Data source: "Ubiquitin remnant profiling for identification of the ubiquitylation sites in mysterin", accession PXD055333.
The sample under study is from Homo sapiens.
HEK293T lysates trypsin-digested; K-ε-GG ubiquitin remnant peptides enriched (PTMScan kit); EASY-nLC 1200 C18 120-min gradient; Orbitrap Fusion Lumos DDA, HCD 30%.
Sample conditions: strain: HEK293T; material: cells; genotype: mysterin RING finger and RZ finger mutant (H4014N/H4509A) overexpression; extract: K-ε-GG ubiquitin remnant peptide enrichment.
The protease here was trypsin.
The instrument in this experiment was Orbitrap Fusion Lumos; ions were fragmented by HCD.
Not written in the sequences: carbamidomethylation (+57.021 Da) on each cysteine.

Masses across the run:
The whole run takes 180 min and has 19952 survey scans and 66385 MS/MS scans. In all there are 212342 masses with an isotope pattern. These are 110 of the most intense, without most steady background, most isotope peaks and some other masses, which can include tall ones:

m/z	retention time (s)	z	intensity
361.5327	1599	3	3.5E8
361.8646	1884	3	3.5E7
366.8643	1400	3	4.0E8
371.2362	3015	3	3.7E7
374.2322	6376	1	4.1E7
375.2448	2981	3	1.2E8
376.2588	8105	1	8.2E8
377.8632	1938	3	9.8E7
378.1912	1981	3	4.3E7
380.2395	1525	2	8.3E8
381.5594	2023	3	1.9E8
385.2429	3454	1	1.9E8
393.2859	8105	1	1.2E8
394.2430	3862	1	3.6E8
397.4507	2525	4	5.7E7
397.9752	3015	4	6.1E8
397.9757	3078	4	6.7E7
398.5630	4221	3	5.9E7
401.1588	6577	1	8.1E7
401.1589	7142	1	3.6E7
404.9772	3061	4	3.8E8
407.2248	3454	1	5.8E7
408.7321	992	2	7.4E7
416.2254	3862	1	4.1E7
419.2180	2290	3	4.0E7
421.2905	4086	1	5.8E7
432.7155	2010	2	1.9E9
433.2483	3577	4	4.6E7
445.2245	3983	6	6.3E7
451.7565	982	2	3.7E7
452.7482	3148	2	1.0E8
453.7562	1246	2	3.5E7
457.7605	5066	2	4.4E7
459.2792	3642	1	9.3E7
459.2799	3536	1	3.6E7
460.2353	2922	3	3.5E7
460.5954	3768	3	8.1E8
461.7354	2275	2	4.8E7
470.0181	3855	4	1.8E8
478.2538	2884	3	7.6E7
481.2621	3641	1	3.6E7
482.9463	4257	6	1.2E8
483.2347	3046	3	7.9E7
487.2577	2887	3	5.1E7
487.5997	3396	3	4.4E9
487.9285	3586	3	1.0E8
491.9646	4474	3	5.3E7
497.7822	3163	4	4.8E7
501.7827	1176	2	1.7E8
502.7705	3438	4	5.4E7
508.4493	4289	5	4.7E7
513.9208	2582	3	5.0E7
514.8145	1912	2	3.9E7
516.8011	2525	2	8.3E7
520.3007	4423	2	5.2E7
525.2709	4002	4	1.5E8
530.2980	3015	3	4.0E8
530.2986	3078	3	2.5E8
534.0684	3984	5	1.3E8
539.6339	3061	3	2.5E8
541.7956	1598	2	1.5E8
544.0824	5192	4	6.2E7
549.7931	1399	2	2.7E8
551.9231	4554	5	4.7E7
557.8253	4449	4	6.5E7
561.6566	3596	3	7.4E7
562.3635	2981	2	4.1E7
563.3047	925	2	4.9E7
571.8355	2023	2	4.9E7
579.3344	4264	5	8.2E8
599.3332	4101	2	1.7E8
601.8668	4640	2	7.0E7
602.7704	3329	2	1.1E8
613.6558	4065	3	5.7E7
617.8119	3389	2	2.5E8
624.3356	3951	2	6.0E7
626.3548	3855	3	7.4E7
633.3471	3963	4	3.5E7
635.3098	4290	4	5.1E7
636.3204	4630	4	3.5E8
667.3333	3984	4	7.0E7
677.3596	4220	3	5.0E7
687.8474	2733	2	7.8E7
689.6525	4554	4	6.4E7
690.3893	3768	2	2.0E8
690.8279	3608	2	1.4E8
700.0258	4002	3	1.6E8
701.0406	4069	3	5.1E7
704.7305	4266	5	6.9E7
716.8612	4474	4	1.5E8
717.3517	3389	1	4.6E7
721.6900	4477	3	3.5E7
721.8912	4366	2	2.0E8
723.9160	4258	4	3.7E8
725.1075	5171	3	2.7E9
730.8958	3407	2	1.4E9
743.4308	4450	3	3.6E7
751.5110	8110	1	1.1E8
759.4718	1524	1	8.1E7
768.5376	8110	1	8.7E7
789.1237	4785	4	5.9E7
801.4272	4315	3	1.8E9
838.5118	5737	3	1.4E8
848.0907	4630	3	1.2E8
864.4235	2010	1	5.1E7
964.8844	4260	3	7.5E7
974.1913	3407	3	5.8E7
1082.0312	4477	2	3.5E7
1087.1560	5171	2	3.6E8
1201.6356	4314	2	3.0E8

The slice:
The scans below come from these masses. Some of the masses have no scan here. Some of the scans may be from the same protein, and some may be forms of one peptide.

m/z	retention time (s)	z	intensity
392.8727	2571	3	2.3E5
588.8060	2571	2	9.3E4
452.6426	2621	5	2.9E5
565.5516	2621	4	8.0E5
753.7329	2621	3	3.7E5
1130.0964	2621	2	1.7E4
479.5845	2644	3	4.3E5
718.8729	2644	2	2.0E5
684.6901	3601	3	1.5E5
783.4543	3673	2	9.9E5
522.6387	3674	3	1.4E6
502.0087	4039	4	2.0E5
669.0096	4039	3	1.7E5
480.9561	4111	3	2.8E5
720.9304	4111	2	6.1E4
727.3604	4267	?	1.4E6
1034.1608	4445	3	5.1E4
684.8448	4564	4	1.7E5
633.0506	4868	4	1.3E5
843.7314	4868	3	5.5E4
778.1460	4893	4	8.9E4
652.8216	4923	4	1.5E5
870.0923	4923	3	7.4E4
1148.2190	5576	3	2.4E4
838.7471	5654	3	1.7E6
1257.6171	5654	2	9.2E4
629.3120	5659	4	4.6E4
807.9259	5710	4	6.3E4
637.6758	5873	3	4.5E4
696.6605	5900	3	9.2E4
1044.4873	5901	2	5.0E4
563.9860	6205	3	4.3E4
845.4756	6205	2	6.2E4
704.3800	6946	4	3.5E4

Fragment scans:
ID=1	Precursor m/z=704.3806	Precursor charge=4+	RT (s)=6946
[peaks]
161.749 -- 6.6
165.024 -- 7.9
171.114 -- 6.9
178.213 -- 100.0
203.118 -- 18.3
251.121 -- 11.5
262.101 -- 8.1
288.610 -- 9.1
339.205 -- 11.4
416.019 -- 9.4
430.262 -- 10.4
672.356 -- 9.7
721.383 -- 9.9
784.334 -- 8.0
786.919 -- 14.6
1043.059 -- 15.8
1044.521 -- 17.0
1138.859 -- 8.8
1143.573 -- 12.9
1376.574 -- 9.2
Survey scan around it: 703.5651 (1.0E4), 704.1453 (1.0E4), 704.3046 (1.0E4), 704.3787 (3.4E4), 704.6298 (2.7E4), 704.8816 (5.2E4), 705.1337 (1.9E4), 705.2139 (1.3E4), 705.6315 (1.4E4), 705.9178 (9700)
Proposed peptides: {"FMPAGLIAGASLLMVAKVGVSMFNRPH": 0.60, "something else": 0.40}
Fragment annotation: 251.12 -> a2, 339.21 -> internal PAGL, 721.38 -> y13²⁺, 786.92 -> y14²⁺, 1043.06 -> y20²⁺, 1044.52 -> y9, 1143.57 -> y10

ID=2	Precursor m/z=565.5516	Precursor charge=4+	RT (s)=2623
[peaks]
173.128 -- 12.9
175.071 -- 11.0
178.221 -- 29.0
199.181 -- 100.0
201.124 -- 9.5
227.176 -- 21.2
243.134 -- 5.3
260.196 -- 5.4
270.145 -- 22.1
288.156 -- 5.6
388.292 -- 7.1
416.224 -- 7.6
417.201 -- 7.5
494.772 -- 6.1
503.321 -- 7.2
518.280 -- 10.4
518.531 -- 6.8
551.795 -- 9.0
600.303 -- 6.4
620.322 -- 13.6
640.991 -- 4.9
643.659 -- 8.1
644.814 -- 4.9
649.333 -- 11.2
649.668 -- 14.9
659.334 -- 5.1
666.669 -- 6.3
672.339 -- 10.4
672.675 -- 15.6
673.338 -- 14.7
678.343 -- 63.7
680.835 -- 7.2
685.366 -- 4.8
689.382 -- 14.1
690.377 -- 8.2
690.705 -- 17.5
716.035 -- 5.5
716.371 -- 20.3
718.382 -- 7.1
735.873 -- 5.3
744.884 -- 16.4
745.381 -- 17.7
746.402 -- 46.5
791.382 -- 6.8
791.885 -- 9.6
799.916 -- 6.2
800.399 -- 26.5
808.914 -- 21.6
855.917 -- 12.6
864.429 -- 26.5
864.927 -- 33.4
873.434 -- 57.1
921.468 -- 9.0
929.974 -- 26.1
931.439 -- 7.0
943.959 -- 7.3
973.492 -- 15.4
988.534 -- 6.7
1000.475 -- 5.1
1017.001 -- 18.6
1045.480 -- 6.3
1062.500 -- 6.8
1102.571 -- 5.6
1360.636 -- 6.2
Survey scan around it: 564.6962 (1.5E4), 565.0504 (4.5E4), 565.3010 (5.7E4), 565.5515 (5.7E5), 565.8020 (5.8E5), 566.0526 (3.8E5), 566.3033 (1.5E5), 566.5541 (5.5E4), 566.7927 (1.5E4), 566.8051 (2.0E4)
Proposed peptides: {"IISSIEQKEENK(gg)GGEDKLK": 0.99}
Fragment annotation: 173.13 -> internal IS-CO, 175.07 -> internal SS, 199.18 -> a2, 201.12 -> internal IS, 227.18 -> b2, 243.13 -> internal IE, 260.20 -> y2, 270.15 -> internal ISS-H2O, 288.16 -> internal ISS, 388.29 -> y3, 494.77 -> y8²⁺, 503.32 -> y4, 551.80 -> y9²⁺, 620.32 -> y15³⁺, 649.33 -> y16³⁺, 649.67 -> y16³⁺+i, 678.34 -> y17³⁺, 680.84 -> y11²⁺, 689.38 -> y6, 716.04 -> y18³⁺, 735.87 -> y12-H2O²⁺, 744.88 -> y12²⁺, 745.38 -> y12²⁺+i, 746.40 -> y7, 799.92 -> y13-H2O²⁺, 800.40 -> y13-NH3²⁺, 808.91 -> y13²⁺, 864.43 -> y14-H2O²⁺, 864.93 -> y14-NH3²⁺, 873.43 -> y14²⁺, 921.47 -> y15-NH3²⁺, 929.97 -> y15²⁺, 973.49 -> y16²⁺, 988.53 -> y8, 1017.00 -> y17²⁺, 1102.57 -> y9

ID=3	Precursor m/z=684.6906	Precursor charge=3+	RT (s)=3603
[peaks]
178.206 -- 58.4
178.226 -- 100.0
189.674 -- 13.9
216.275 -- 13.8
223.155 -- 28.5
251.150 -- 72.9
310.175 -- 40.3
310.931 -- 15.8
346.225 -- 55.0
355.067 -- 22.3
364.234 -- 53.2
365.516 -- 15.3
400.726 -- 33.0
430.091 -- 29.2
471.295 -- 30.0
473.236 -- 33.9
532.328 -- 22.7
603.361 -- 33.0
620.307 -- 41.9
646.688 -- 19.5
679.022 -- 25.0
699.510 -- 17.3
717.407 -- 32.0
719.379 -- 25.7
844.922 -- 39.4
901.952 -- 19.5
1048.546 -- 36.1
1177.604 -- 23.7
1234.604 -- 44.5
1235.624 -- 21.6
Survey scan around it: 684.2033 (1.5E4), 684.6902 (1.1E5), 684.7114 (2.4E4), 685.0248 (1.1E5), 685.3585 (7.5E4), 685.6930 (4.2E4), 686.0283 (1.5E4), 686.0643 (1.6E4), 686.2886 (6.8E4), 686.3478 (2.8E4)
Proposed peptides: {"HLIPAANTGESK(gg)VFYYK": 0.99}
Fragment annotation: 223.16 -> a2, 251.15 -> b2, 310.18 -> y2, 346.23 -> b3-H2O, 364.23 -> b3, 400.73 -> b8-H2O²⁺, 473.24 -> y3, 532.33 -> b5, 603.36 -> b6, 620.31 -> y4, 679.02 -> p-NH3³⁺, 717.41 -> b7, 719.38 -> y5, 844.92 -> y14²⁺, 1048.55 -> y7, 1177.60 -> y8, 1234.60 -> y9

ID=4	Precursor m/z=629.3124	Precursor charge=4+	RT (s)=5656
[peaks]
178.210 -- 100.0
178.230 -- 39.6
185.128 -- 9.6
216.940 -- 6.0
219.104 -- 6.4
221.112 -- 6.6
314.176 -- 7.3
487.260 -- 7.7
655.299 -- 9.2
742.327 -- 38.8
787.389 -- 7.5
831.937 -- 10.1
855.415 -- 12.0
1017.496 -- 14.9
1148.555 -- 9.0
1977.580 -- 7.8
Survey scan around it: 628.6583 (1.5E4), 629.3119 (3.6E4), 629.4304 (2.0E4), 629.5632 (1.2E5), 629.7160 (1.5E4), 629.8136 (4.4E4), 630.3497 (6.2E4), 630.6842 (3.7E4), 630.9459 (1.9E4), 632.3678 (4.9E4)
Proposed peptides: {"LAK(gg)AAFDDAIAELDTLSEESYK": 0.60, "something else": 0.40}
Fragment annotation: 185.13 -> b2, 655.30 -> y5, 742.33 -> y6, 855.42 -> y7, 1017.50 -> b9

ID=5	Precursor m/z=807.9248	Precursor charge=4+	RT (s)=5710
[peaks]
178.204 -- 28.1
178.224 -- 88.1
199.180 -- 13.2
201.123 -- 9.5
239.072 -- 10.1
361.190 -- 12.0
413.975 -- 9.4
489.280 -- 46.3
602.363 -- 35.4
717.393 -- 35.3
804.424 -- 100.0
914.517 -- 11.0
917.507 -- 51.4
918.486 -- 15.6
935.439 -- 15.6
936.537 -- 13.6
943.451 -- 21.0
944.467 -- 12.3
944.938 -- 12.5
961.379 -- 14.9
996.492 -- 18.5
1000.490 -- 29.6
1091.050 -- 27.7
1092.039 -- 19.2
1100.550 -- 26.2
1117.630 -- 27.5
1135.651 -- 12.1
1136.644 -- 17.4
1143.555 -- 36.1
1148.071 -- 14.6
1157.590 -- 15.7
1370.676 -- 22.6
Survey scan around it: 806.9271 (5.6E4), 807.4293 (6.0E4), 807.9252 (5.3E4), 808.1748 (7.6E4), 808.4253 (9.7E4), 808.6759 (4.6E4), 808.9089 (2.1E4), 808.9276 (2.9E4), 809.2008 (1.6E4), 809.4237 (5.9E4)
Proposed peptides: {"LLNK(gg)PENCCGLKESQILSLLSDIGSGIR": 0.45, "LLNKPENCCGLK(gg)ESQILSLLSDIGSGIR": 0.45}
The peaks do not settle the modification site.
Fragment annotation for the first candidate: 199.18 -> a2, 201.12 -> internal LS, 489.28 -> y5, 602.36 -> y6, 717.39 -> y7, 804.42 -> y8, 917.51 -> y9, 943.45 -> b15²⁺, 1091.05 -> b18-H2O²⁺, 1117.63 -> y11, 1148.07 -> b19-NH3²⁺

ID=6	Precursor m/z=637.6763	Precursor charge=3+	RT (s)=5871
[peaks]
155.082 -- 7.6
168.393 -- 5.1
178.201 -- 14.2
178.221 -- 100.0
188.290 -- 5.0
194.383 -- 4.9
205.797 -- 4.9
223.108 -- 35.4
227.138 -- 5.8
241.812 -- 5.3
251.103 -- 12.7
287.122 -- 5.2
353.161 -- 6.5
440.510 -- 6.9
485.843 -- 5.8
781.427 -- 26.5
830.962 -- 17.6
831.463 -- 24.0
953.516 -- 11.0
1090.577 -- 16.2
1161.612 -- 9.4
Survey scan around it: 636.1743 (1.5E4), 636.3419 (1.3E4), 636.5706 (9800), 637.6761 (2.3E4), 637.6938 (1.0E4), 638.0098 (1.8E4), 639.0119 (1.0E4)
Proposed peptides: {"SYVSSLLAHYLFQGGLR": 0.90}
Fragment annotation: 223.11 -> a2, 251.10 -> b2, 781.43 -> y14²⁺, 830.96 -> y15²⁺, 831.46 -> y15²⁺+i, 953.52 -> y8, 1090.58 -> y9, 1161.61 -> y10

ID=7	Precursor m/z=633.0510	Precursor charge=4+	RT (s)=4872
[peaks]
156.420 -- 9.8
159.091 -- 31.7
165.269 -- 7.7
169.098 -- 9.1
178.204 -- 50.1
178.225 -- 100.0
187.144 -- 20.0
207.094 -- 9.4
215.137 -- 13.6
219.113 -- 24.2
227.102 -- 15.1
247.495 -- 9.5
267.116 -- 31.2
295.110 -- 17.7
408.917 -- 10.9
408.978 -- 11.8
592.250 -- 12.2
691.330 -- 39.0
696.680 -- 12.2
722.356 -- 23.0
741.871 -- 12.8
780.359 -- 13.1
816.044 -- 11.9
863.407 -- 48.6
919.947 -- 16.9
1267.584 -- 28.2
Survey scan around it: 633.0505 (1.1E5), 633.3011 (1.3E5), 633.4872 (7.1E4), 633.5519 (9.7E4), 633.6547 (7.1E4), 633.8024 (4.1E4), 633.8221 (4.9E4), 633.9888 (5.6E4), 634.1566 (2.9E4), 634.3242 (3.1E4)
Proposed peptides: {"YMAPEVLDETINMK(gg)HFDSFK": 0.85, "something else": 0.15}
Fragment annotation: 267.12 -> a2, 295.11 -> b2, 592.25 -> b5, 780.36 -> y6, 863.41 -> y13²⁺, 919.95 -> y14²⁺, 1267.58 -> y9

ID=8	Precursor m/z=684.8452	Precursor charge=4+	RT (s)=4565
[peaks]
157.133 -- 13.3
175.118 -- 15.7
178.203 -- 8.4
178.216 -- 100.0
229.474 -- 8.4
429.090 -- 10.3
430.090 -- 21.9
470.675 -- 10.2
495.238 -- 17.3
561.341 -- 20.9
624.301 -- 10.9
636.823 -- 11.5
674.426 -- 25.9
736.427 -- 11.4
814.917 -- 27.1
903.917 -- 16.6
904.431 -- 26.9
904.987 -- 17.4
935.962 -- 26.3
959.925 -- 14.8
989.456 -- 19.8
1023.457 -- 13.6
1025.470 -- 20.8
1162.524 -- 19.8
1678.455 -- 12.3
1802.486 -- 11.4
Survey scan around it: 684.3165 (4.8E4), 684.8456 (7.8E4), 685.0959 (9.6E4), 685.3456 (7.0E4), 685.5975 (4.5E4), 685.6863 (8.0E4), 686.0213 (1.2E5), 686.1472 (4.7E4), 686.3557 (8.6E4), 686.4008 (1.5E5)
Proposed peptides: {"KGLVYIQQTDDSLIHFCWK(gg)DR": 0.90}
Fragment annotation: 175.12 -> y1, 561.34 -> b5, 674.43 -> b6, 903.92 -> y13²⁺, 1023.46 -> y15-NH3²⁺, 1025.47 -> y6, 1162.52 -> y7

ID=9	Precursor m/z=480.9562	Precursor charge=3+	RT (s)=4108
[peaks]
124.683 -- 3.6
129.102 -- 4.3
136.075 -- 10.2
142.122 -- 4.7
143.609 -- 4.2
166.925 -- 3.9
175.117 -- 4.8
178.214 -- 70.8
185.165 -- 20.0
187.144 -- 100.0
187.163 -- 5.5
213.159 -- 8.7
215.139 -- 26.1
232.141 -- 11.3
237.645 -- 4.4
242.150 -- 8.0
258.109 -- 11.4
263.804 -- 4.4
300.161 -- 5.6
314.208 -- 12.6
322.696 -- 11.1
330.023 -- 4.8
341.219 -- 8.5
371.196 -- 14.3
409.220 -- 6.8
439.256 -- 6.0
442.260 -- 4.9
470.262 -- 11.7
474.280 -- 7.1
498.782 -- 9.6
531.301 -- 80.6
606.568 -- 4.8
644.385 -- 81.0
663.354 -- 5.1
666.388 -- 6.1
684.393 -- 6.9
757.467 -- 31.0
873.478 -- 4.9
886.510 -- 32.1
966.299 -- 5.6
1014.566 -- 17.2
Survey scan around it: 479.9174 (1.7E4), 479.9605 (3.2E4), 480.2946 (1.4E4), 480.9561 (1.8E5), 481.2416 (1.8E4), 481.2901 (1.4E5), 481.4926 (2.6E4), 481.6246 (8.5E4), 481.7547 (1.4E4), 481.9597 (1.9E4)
Proposed peptides: {"TIVLQEIIGK(gg)GR": 0.99}
Fragment annotation: 175.12 -> y1, 185.17 -> internal IV-CO, 187.14 -> a2, 213.16 -> internal IV, 215.14 -> b2, 232.14 -> y2, 237.65 -> y3²⁺, 242.15 -> internal LQ, 258.11 -> internal QE, 314.21 -> b3, 322.70 -> y5²⁺, 341.22 -> internal VLQ, 371.20 -> internal LQE, 470.26 -> internal VLQE, 474.28 -> y3, 498.78 -> y8-H2O²⁺, 531.30 -> y4, 644.39 -> y5, 666.39 -> b6-H2O, 684.39 -> b6, 757.47 -> y6, 886.51 -> y7, 1014.57 -> y8

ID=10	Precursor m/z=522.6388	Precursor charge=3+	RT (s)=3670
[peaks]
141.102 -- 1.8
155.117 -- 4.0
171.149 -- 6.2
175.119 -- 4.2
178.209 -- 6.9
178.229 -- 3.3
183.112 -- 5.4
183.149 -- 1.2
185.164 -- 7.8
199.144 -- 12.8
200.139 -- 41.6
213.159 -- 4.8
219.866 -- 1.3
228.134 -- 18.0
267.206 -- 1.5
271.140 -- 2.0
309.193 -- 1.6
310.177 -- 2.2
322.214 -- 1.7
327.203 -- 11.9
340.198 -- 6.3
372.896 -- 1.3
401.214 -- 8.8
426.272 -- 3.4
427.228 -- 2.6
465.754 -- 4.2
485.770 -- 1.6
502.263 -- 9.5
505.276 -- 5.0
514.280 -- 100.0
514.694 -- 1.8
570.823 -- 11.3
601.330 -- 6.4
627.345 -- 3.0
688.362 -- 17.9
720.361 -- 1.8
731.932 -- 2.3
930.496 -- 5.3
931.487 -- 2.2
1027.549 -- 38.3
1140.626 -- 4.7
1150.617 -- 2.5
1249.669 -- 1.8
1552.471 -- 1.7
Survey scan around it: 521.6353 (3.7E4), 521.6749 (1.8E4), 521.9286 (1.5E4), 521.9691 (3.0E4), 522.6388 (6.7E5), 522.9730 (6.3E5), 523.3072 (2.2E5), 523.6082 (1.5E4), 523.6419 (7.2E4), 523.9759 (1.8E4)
Proposed peptides: {"NLVVIPK(gg)SVTPER": 0.99}
Fragment annotation: 171.15 -> internal VV-CO, 175.12 -> y1, 185.16 -> internal LV-CO, 199.14 -> internal VV, 200.14 -> a2, 213.16 -> internal LV, 228.13 -> b2, 309.19 -> b3-H2O, 310.18 -> b3-NH3, 327.20 -> b3, 340.20 -> internal PK(gg), 401.21 -> y3, 426.27 -> b4, 427.23 -> internal PK(gg)S, 465.75 -> y7²⁺, 502.26 -> y4, 505.28 -> y8-H2O²⁺, 514.28 -> y8²⁺, 570.82 -> y9²⁺, 601.33 -> y5, 627.35 -> internal PK(gg)SVT, 688.36 -> y6, 930.50 -> y7, 1027.55 -> y8, 1140.63 -> y9

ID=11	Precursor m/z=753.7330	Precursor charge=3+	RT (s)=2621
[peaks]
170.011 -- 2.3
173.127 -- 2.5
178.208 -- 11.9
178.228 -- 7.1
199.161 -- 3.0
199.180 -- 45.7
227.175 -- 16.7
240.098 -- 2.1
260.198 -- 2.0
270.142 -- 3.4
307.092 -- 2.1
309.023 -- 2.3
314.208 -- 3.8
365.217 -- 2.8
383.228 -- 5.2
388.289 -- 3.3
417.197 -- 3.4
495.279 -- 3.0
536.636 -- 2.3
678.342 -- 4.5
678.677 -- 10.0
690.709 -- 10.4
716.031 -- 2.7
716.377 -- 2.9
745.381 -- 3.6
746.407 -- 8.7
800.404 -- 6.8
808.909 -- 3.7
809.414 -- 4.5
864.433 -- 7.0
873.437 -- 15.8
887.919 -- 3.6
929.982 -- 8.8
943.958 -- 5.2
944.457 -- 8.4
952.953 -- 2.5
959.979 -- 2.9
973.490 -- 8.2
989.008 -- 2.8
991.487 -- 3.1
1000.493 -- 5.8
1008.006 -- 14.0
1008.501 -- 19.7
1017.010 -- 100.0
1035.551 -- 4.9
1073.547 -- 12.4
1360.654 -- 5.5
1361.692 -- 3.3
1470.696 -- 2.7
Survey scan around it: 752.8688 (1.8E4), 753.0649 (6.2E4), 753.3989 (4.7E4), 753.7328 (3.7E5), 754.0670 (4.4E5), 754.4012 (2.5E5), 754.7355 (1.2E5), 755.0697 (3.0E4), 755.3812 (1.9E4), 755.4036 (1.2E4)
The same neutral mass as scan 2, in a different charge state and at about the same time. The peaks in common include that scan's y7, y13²⁺, y14²⁺, y15²⁺, y16²⁺, y17²⁺, y17³⁺ and y18³⁺.
Proposed peptides: {"IISSIEQKEENK(gg)GGEDKLK": 0.85, "IISSIEQK(gg)EENKGGEDKLK": 0.10}
The peaks do not settle the modification site.
Fragment annotation for the first candidate: 199.18 -> a2, 227.18 -> b2, 260.20 -> y2, 314.21 -> b3, 383.23 -> b4-H2O, 388.29 -> y3, 417.20 -> internal SSIE, 678.34 -> y17³⁺, 678.68 -> y17³⁺+i, 716.03 -> y18³⁺, 746.41 -> y7, 800.40 -> y13-NH3²⁺, 808.91 -> y13²⁺, 809.41 -> y13²⁺+i, 864.43 -> y14-H2O²⁺, 873.44 -> y14²⁺, 929.98 -> y15²⁺, 973.49 -> y16²⁺, 991.49 -> b17-H2O²⁺, 1000.49 -> b17²⁺, 1008.01 -> y17-H2O²⁺, 1008.50 -> y17-NH3²⁺, 1017.01 -> y17²⁺, 1073.55 -> y18²⁺, 1360.65 -> y11

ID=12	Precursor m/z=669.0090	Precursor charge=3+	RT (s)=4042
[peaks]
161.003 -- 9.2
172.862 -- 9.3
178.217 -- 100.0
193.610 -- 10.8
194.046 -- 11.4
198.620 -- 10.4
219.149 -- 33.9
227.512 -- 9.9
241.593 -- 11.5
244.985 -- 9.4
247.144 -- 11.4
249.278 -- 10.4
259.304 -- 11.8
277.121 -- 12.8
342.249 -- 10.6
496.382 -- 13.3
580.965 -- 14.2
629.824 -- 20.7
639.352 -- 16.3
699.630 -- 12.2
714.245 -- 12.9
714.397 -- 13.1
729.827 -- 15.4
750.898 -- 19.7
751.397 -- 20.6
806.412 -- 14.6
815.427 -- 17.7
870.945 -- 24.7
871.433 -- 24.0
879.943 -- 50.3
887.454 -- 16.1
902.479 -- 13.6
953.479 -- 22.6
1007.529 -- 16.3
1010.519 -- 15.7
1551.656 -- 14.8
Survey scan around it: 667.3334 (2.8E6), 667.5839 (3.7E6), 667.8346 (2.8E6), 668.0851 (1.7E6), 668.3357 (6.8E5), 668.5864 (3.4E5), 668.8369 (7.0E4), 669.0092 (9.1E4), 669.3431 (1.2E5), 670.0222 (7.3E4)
Proposed peptides: {"VFEEK(gg)TQHLQELFSR": 0.90}
Fragment annotation: 219.15 -> a2, 247.14 -> b2, 629.82 -> y10²⁺, 750.90 -> y11²⁺, 751.40 -> y11²⁺+i, 806.41 -> y12-H2O²⁺, 815.43 -> y12²⁺, 870.95 -> y13-H2O²⁺, 871.43 -> y13-NH3²⁺, 879.94 -> y13²⁺, 953.48 -> y14²⁺

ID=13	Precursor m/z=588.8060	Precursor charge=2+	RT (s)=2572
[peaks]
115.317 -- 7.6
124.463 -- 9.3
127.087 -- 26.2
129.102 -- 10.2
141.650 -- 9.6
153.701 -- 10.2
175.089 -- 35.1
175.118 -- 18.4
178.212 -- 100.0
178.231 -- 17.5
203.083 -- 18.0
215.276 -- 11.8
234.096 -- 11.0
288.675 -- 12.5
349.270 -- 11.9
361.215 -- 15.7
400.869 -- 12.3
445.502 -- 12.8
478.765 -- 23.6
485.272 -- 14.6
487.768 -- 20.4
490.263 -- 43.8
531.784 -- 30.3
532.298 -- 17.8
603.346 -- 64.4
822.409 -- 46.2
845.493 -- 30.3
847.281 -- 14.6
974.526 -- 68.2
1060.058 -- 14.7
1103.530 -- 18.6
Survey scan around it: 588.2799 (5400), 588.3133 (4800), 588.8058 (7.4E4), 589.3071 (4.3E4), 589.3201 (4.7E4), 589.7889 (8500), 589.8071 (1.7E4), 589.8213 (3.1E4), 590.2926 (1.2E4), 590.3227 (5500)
Proposed peptides: {"AMEK(gg)LESVR": 0.99}
Fragment annotation: 175.09 -> a2, 175.12 -> y1, 203.08 -> b2, 361.22 -> y3, 478.77 -> y7-H2O²⁺, 485.27 -> internal EK(gg)L, 487.77 -> y7²⁺, 490.26 -> y4, 603.35 -> y5, 845.49 -> y6, 974.53 -> y7

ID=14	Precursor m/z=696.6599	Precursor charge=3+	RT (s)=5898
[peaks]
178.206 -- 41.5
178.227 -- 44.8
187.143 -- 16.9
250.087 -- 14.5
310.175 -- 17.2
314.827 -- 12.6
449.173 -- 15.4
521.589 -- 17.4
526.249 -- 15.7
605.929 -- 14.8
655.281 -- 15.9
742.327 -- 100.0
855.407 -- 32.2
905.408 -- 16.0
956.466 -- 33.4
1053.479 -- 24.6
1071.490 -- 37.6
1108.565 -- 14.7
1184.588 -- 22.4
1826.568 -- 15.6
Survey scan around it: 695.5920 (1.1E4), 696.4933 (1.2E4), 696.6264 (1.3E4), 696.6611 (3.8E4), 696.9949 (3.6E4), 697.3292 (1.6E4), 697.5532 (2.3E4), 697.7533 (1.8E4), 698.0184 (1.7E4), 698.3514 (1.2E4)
Proposed peptides: {"AAFDDAIAELDTLSEESYK": 0.90}
Fragment annotation: 310.18 -> y2, 526.25 -> y4, 655.28 -> y5, 742.33 -> y6, 855.41 -> y7, 956.47 -> y8, 1053.48 -> y9-H2O, 1071.49 -> y9, 1184.59 -> y10

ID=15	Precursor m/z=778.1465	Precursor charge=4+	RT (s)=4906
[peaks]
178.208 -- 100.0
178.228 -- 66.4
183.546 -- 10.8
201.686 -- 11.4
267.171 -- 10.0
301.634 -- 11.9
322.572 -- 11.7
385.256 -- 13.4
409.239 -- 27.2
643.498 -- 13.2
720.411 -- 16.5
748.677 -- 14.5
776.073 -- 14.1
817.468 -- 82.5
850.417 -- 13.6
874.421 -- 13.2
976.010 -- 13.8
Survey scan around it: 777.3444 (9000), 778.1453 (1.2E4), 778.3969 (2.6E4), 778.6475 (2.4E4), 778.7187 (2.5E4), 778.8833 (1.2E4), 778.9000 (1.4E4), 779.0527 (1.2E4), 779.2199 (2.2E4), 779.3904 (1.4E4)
Proposed peptides: {"EAAENSLVAYK(gg)AASDIAMTELPPTHPIR": 0.60, "something else": 0.40}
Fragment annotation: 385.26 -> y3, 409.24 -> y7²⁺, 720.41 -> y6, 817.47 -> y7, 874.42 -> b16²⁺

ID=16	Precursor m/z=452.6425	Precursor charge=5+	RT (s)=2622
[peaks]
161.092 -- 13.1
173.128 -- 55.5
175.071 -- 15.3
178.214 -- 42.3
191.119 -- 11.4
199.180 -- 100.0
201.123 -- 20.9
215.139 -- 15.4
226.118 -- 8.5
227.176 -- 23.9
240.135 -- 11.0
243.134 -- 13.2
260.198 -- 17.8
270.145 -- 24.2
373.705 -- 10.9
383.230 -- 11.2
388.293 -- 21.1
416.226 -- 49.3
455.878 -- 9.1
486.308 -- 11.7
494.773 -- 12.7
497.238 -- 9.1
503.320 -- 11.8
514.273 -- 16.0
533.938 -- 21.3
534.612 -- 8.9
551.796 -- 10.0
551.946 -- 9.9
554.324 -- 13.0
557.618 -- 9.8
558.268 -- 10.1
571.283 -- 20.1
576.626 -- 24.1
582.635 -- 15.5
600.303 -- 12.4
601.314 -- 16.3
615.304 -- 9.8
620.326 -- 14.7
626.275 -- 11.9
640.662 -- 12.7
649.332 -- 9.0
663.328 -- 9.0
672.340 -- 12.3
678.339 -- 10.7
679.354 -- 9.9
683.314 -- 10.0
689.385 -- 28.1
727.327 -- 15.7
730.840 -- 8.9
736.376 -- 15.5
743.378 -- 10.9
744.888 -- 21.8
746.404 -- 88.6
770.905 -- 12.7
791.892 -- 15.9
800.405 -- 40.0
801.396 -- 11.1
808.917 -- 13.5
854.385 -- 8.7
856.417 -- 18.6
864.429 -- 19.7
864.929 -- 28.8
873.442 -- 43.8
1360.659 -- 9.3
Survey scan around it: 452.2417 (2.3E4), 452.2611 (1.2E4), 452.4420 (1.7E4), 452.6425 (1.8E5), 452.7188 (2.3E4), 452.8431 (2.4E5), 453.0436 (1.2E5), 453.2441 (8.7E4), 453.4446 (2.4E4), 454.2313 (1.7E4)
The same neutral mass as scan 11, at another charge and at about the same time. Shared peaks include that scan's b2, y2, y3, y7, y11, y13²⁺, y14²⁺ and y17³⁺.
Proposed peptides: {"IISSIEQKEENK(gg)GGEDKLK": 0.95}
Fragment annotation: 173.13 -> internal IS-CO, 175.07 -> internal SS, 199.18 -> a2, 201.12 -> internal IS, 215.14 -> internal IE-CO, 227.18 -> b2, 243.13 -> internal IE, 260.20 -> y2, 373.71 -> y7²⁺, 383.23 -> b4-H2O, 388.29 -> y3, 494.77 -> y8²⁺, 503.32 -> y4, 551.80 -> y9²⁺, 582.64 -> y14³⁺, 620.33 -> y15³⁺, 649.33 -> y16³⁺, 678.34 -> y17³⁺, 689.39 -> y6, 736.38 -> y12-NH3²⁺, 744.89 -> y12²⁺, 746.40 -> y7, 800.41 -> y13-NH3²⁺, 808.92 -> y13²⁺, 864.43 -> y14-H2O²⁺, 864.93 -> y14-NH3²⁺, 873.44 -> y14²⁺, 1360.66 -> y11

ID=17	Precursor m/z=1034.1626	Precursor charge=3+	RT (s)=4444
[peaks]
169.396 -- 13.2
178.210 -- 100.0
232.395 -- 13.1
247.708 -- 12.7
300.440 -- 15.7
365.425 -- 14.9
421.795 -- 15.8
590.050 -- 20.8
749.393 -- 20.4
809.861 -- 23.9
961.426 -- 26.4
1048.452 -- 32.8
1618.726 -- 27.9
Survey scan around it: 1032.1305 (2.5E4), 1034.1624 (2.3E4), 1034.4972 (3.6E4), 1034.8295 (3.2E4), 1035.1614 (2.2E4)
Proposed peptides: {"AQHLADILSSK(gg)GFPAECISGNMNQNQR": 0.60, "something else": 0.40}
Fragment annotation: 749.39 -> b7, 809.86 -> y14²⁺, 961.43 -> y8, 1048.45 -> y9, 1618.73 -> y14

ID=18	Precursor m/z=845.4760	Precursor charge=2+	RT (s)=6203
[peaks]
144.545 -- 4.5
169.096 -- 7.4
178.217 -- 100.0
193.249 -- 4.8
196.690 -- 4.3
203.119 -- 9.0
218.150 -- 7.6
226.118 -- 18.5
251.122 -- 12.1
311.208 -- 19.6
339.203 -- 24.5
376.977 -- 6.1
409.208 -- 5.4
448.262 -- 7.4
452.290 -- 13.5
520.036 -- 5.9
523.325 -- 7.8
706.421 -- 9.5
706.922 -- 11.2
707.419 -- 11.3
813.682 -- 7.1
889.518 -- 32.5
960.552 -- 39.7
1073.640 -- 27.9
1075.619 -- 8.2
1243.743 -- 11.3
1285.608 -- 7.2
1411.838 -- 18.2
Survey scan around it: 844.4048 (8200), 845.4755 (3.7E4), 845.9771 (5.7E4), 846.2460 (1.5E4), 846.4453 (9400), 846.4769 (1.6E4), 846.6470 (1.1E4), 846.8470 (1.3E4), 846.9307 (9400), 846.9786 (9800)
Proposed peptides: {"FMPAGLIAGASLLMVAK": 0.90}
Fragment annotation: 218.15 -> y2, 226.12 -> internal PAG, 251.12 -> a2, 339.20 -> internal PAGL, 448.26 -> y4, 452.29 -> internal PAGLI, 523.33 -> internal PAGLIA, 706.42 -> y15²⁺, 706.92 -> y15²⁺+i, 707.42 -> y15²⁺+2i, 889.52 -> y9, 960.55 -> y10, 1073.64 -> y11, 1243.74 -> y13, 1411.84 -> y15

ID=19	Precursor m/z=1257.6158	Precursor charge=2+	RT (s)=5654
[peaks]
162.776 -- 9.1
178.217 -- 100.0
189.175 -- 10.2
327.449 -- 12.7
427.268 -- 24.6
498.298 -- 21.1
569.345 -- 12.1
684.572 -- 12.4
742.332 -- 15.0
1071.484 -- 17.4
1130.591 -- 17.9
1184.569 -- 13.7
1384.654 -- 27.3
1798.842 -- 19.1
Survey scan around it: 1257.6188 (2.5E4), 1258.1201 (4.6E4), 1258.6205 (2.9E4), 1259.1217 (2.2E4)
Against scan 14, the neutral mass is about 426.26 Da heavier. Shared peaks include scan 14's y6, y9 and y10.
Proposed peptides: {"LAK(gg)AAFDDAIAELDTLSEESYK": 0.90}
Fragment annotation: 427.27 -> b3, 498.30 -> b4, 569.35 -> b5, 742.33 -> y6, 1071.48 -> y9, 1130.59 -> b10, 1184.57 -> y10, 1384.65 -> y12, 1798.84 -> y16

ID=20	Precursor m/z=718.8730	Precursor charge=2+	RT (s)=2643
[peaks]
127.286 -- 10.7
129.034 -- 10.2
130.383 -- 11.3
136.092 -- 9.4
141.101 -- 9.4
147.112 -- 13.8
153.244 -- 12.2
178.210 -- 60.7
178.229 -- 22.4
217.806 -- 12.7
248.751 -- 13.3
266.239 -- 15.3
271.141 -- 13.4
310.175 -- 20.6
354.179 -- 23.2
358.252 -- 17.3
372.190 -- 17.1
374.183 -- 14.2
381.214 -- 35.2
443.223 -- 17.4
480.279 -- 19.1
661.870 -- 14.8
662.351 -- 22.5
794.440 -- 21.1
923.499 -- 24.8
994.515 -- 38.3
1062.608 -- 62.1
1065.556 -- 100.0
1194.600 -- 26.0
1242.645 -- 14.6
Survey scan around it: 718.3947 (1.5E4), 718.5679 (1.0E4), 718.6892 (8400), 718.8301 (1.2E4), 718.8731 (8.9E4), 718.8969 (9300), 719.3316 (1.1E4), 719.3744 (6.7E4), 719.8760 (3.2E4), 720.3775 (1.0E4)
Proposed peptides: {"K(gg)EAAENSLVAYK": 0.99}
Fragment annotation: 147.11 -> y1, 310.18 -> y2, 354.18 -> b2-H2O, 372.19 -> b2, 381.21 -> y3, 443.22 -> b3, 480.28 -> y4, 794.44 -> y7, 923.50 -> y8, 994.52 -> y9, 1065.56 -> y10, 1194.60 -> y11

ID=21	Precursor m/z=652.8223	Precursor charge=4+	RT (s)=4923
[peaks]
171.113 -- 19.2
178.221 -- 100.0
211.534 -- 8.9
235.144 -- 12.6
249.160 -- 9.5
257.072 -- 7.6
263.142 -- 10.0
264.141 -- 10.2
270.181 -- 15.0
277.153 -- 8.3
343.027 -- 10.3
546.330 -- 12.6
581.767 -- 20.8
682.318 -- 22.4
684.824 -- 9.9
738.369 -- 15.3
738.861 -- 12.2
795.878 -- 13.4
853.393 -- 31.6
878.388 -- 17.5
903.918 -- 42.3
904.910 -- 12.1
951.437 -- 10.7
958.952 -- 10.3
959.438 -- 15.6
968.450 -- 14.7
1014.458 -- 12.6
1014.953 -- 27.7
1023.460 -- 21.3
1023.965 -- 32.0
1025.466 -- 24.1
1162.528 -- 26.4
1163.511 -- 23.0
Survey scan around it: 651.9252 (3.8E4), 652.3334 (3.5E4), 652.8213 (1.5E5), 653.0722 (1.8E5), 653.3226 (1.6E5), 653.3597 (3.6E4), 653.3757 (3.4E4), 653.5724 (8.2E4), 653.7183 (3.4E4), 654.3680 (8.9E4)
Compared with scan 8, the neutral mass is about 128.09 Da lighter. Shared peaks include scan 8's y6, y7 and y13²⁺. Moved by the same mass: that scan's b6 to 546.33 (b5 here).
Proposed peptides: {"GLVYIQQTDDSLIHFCWK(gg)DR": 0.99}
Fragment annotation: 171.11 -> b2, 235.14 -> internal VY-CO, 249.16 -> internal YI-CO, 263.14 -> internal VY, 270.18 -> b3, 277.15 -> internal YI, 546.33 -> b5, 581.77 -> y7²⁺, 738.37 -> y10²⁺, 795.88 -> y11²⁺, 853.39 -> y12²⁺, 878.39 -> y5, 903.92 -> y13²⁺, 958.95 -> y14-H2O²⁺, 959.44 -> y14-NH3²⁺, 1023.46 -> y15-NH3²⁺, 1023.97 -> y15-NH3²⁺+i, 1025.47 -> y6, 1162.53 -> y7

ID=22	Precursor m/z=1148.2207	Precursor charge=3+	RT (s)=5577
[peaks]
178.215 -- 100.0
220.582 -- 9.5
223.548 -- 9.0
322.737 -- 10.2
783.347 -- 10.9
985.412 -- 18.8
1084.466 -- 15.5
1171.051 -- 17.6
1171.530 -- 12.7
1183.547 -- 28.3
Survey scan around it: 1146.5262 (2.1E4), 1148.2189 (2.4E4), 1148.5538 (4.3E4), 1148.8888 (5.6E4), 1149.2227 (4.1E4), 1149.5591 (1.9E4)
Proposed peptides: {"IGLIQFCLSAPK(gg)TDMDNQIVVSDYAQMDR": 0.60, "something else": 0.40}
Fragment annotation: 783.35 -> y6, 985.41 -> y8, 1084.47 -> y9, 1183.55 -> y10

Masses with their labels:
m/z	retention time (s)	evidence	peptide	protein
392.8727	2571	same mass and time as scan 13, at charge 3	AMEK(gg)LESVR	SMC1A
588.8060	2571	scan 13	AMEK(gg)LESVR	SMC1A
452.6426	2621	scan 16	IISSIEQKEENK(gg)GGEDKLK	YWHAE
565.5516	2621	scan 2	IISSIEQKEENK(gg)GGEDKLK	YWHAE
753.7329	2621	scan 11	IISSIEQKEENK(gg)GGEDKLK (site uncertain)	YWHAE
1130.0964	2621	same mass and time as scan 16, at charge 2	IISSIEQKEENK(gg)GGEDKLK	YWHAE
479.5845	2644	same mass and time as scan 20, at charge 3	K(gg)EAAENSLVAYK	YWHAE
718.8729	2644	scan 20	K(gg)EAAENSLVAYK	YWHAE
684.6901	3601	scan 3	HLIPAANTGESK(gg)VFYYK	YWHAE
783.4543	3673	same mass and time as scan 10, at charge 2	NLVVIPK(gg)SVTPER	AKR1B1
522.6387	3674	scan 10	NLVVIPK(gg)SVTPER	AKR1B1
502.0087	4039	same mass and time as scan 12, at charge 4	VFEEK(gg)TQHLQELFSR	DDX20
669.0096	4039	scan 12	VFEEK(gg)TQHLQELFSR	DDX20
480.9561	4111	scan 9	TIVLQEIIGK(gg)GR	ACVR1B
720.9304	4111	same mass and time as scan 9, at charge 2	TIVLQEIIGK(gg)GR	ACVR1B
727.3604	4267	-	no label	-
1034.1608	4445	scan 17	AQHLADILSSK(gg)GFPAECISGNMNQNQR (uncertain)	DDX20, if the peptide is right
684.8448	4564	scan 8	KGLVYIQQTDDSLIHFCWK(gg)DR	ADRM1
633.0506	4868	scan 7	YMAPEVLDETINMK(gg)HFDSFK	ACVR1B
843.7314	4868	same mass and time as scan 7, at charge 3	YMAPEVLDETINMK(gg)HFDSFK	ACVR1B
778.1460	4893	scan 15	EAAENSLVAYK(gg)AASDIAMTELPPTHPIR (uncertain)	YWHAE, if the peptide is right
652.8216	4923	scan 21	GLVYIQQTDDSLIHFCWK(gg)DR	ADRM1
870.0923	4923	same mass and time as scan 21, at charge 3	GLVYIQQTDDSLIHFCWK(gg)DR	ADRM1
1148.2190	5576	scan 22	IGLIQFCLSAPK(gg)TDMDNQIVVSDYAQMDR (uncertain)	CCT4, if the peptide is right
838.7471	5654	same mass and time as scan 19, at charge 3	LAK(gg)AAFDDAIAELDTLSEESYK	YWHAE
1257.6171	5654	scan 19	LAK(gg)AAFDDAIAELDTLSEESYK	YWHAE
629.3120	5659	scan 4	LAK(gg)AAFDDAIAELDTLSEESYK (uncertain)	YWHAE, if the peptide is right
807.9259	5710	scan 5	LLNK(gg)PENCCGLKESQILSLLSDIGSGIR (site uncertain)	CHUK
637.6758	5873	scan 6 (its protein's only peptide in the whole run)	SYVSSLLAHYLFQGGLR	TOR2A (rests on one peptide)
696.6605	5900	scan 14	AAFDDAIAELDTLSEESYK	YWHAE
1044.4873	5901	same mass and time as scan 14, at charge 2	AAFDDAIAELDTLSEESYK	YWHAE
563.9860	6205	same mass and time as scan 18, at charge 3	FMPAGLIAGASLLMVAK	TMEM14C
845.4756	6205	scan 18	FMPAGLIAGASLLMVAK	TMEM14C
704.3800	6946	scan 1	FMPAGLIAGASLLMVAKVGVSMFNRPH (uncertain)	TMEM14C, if the peptide is right

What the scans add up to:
- Scans 2, 3, 11, 14, 16, 19 and 20: 5 peptides of 14-3-3 protein epsilon (YWHAE, P62258). These scans cover residues 62-80, 107-123, 142-153 and 194-215 of its 255 residues. Scans 4 and 15 may belong here too.
- Scans 7 and 9: 2 peptides of Activin receptor type-1B (ACVR1B, P36896). These scans cover residues 206-217 and 380-399 of its 505 residues.
- Scans 8 and 21: 2 peptides of Proteasomal ubiquitin receptor ADRM1 (ADRM1, Q16186). These scans cover residues 44-64 of its 407 residues.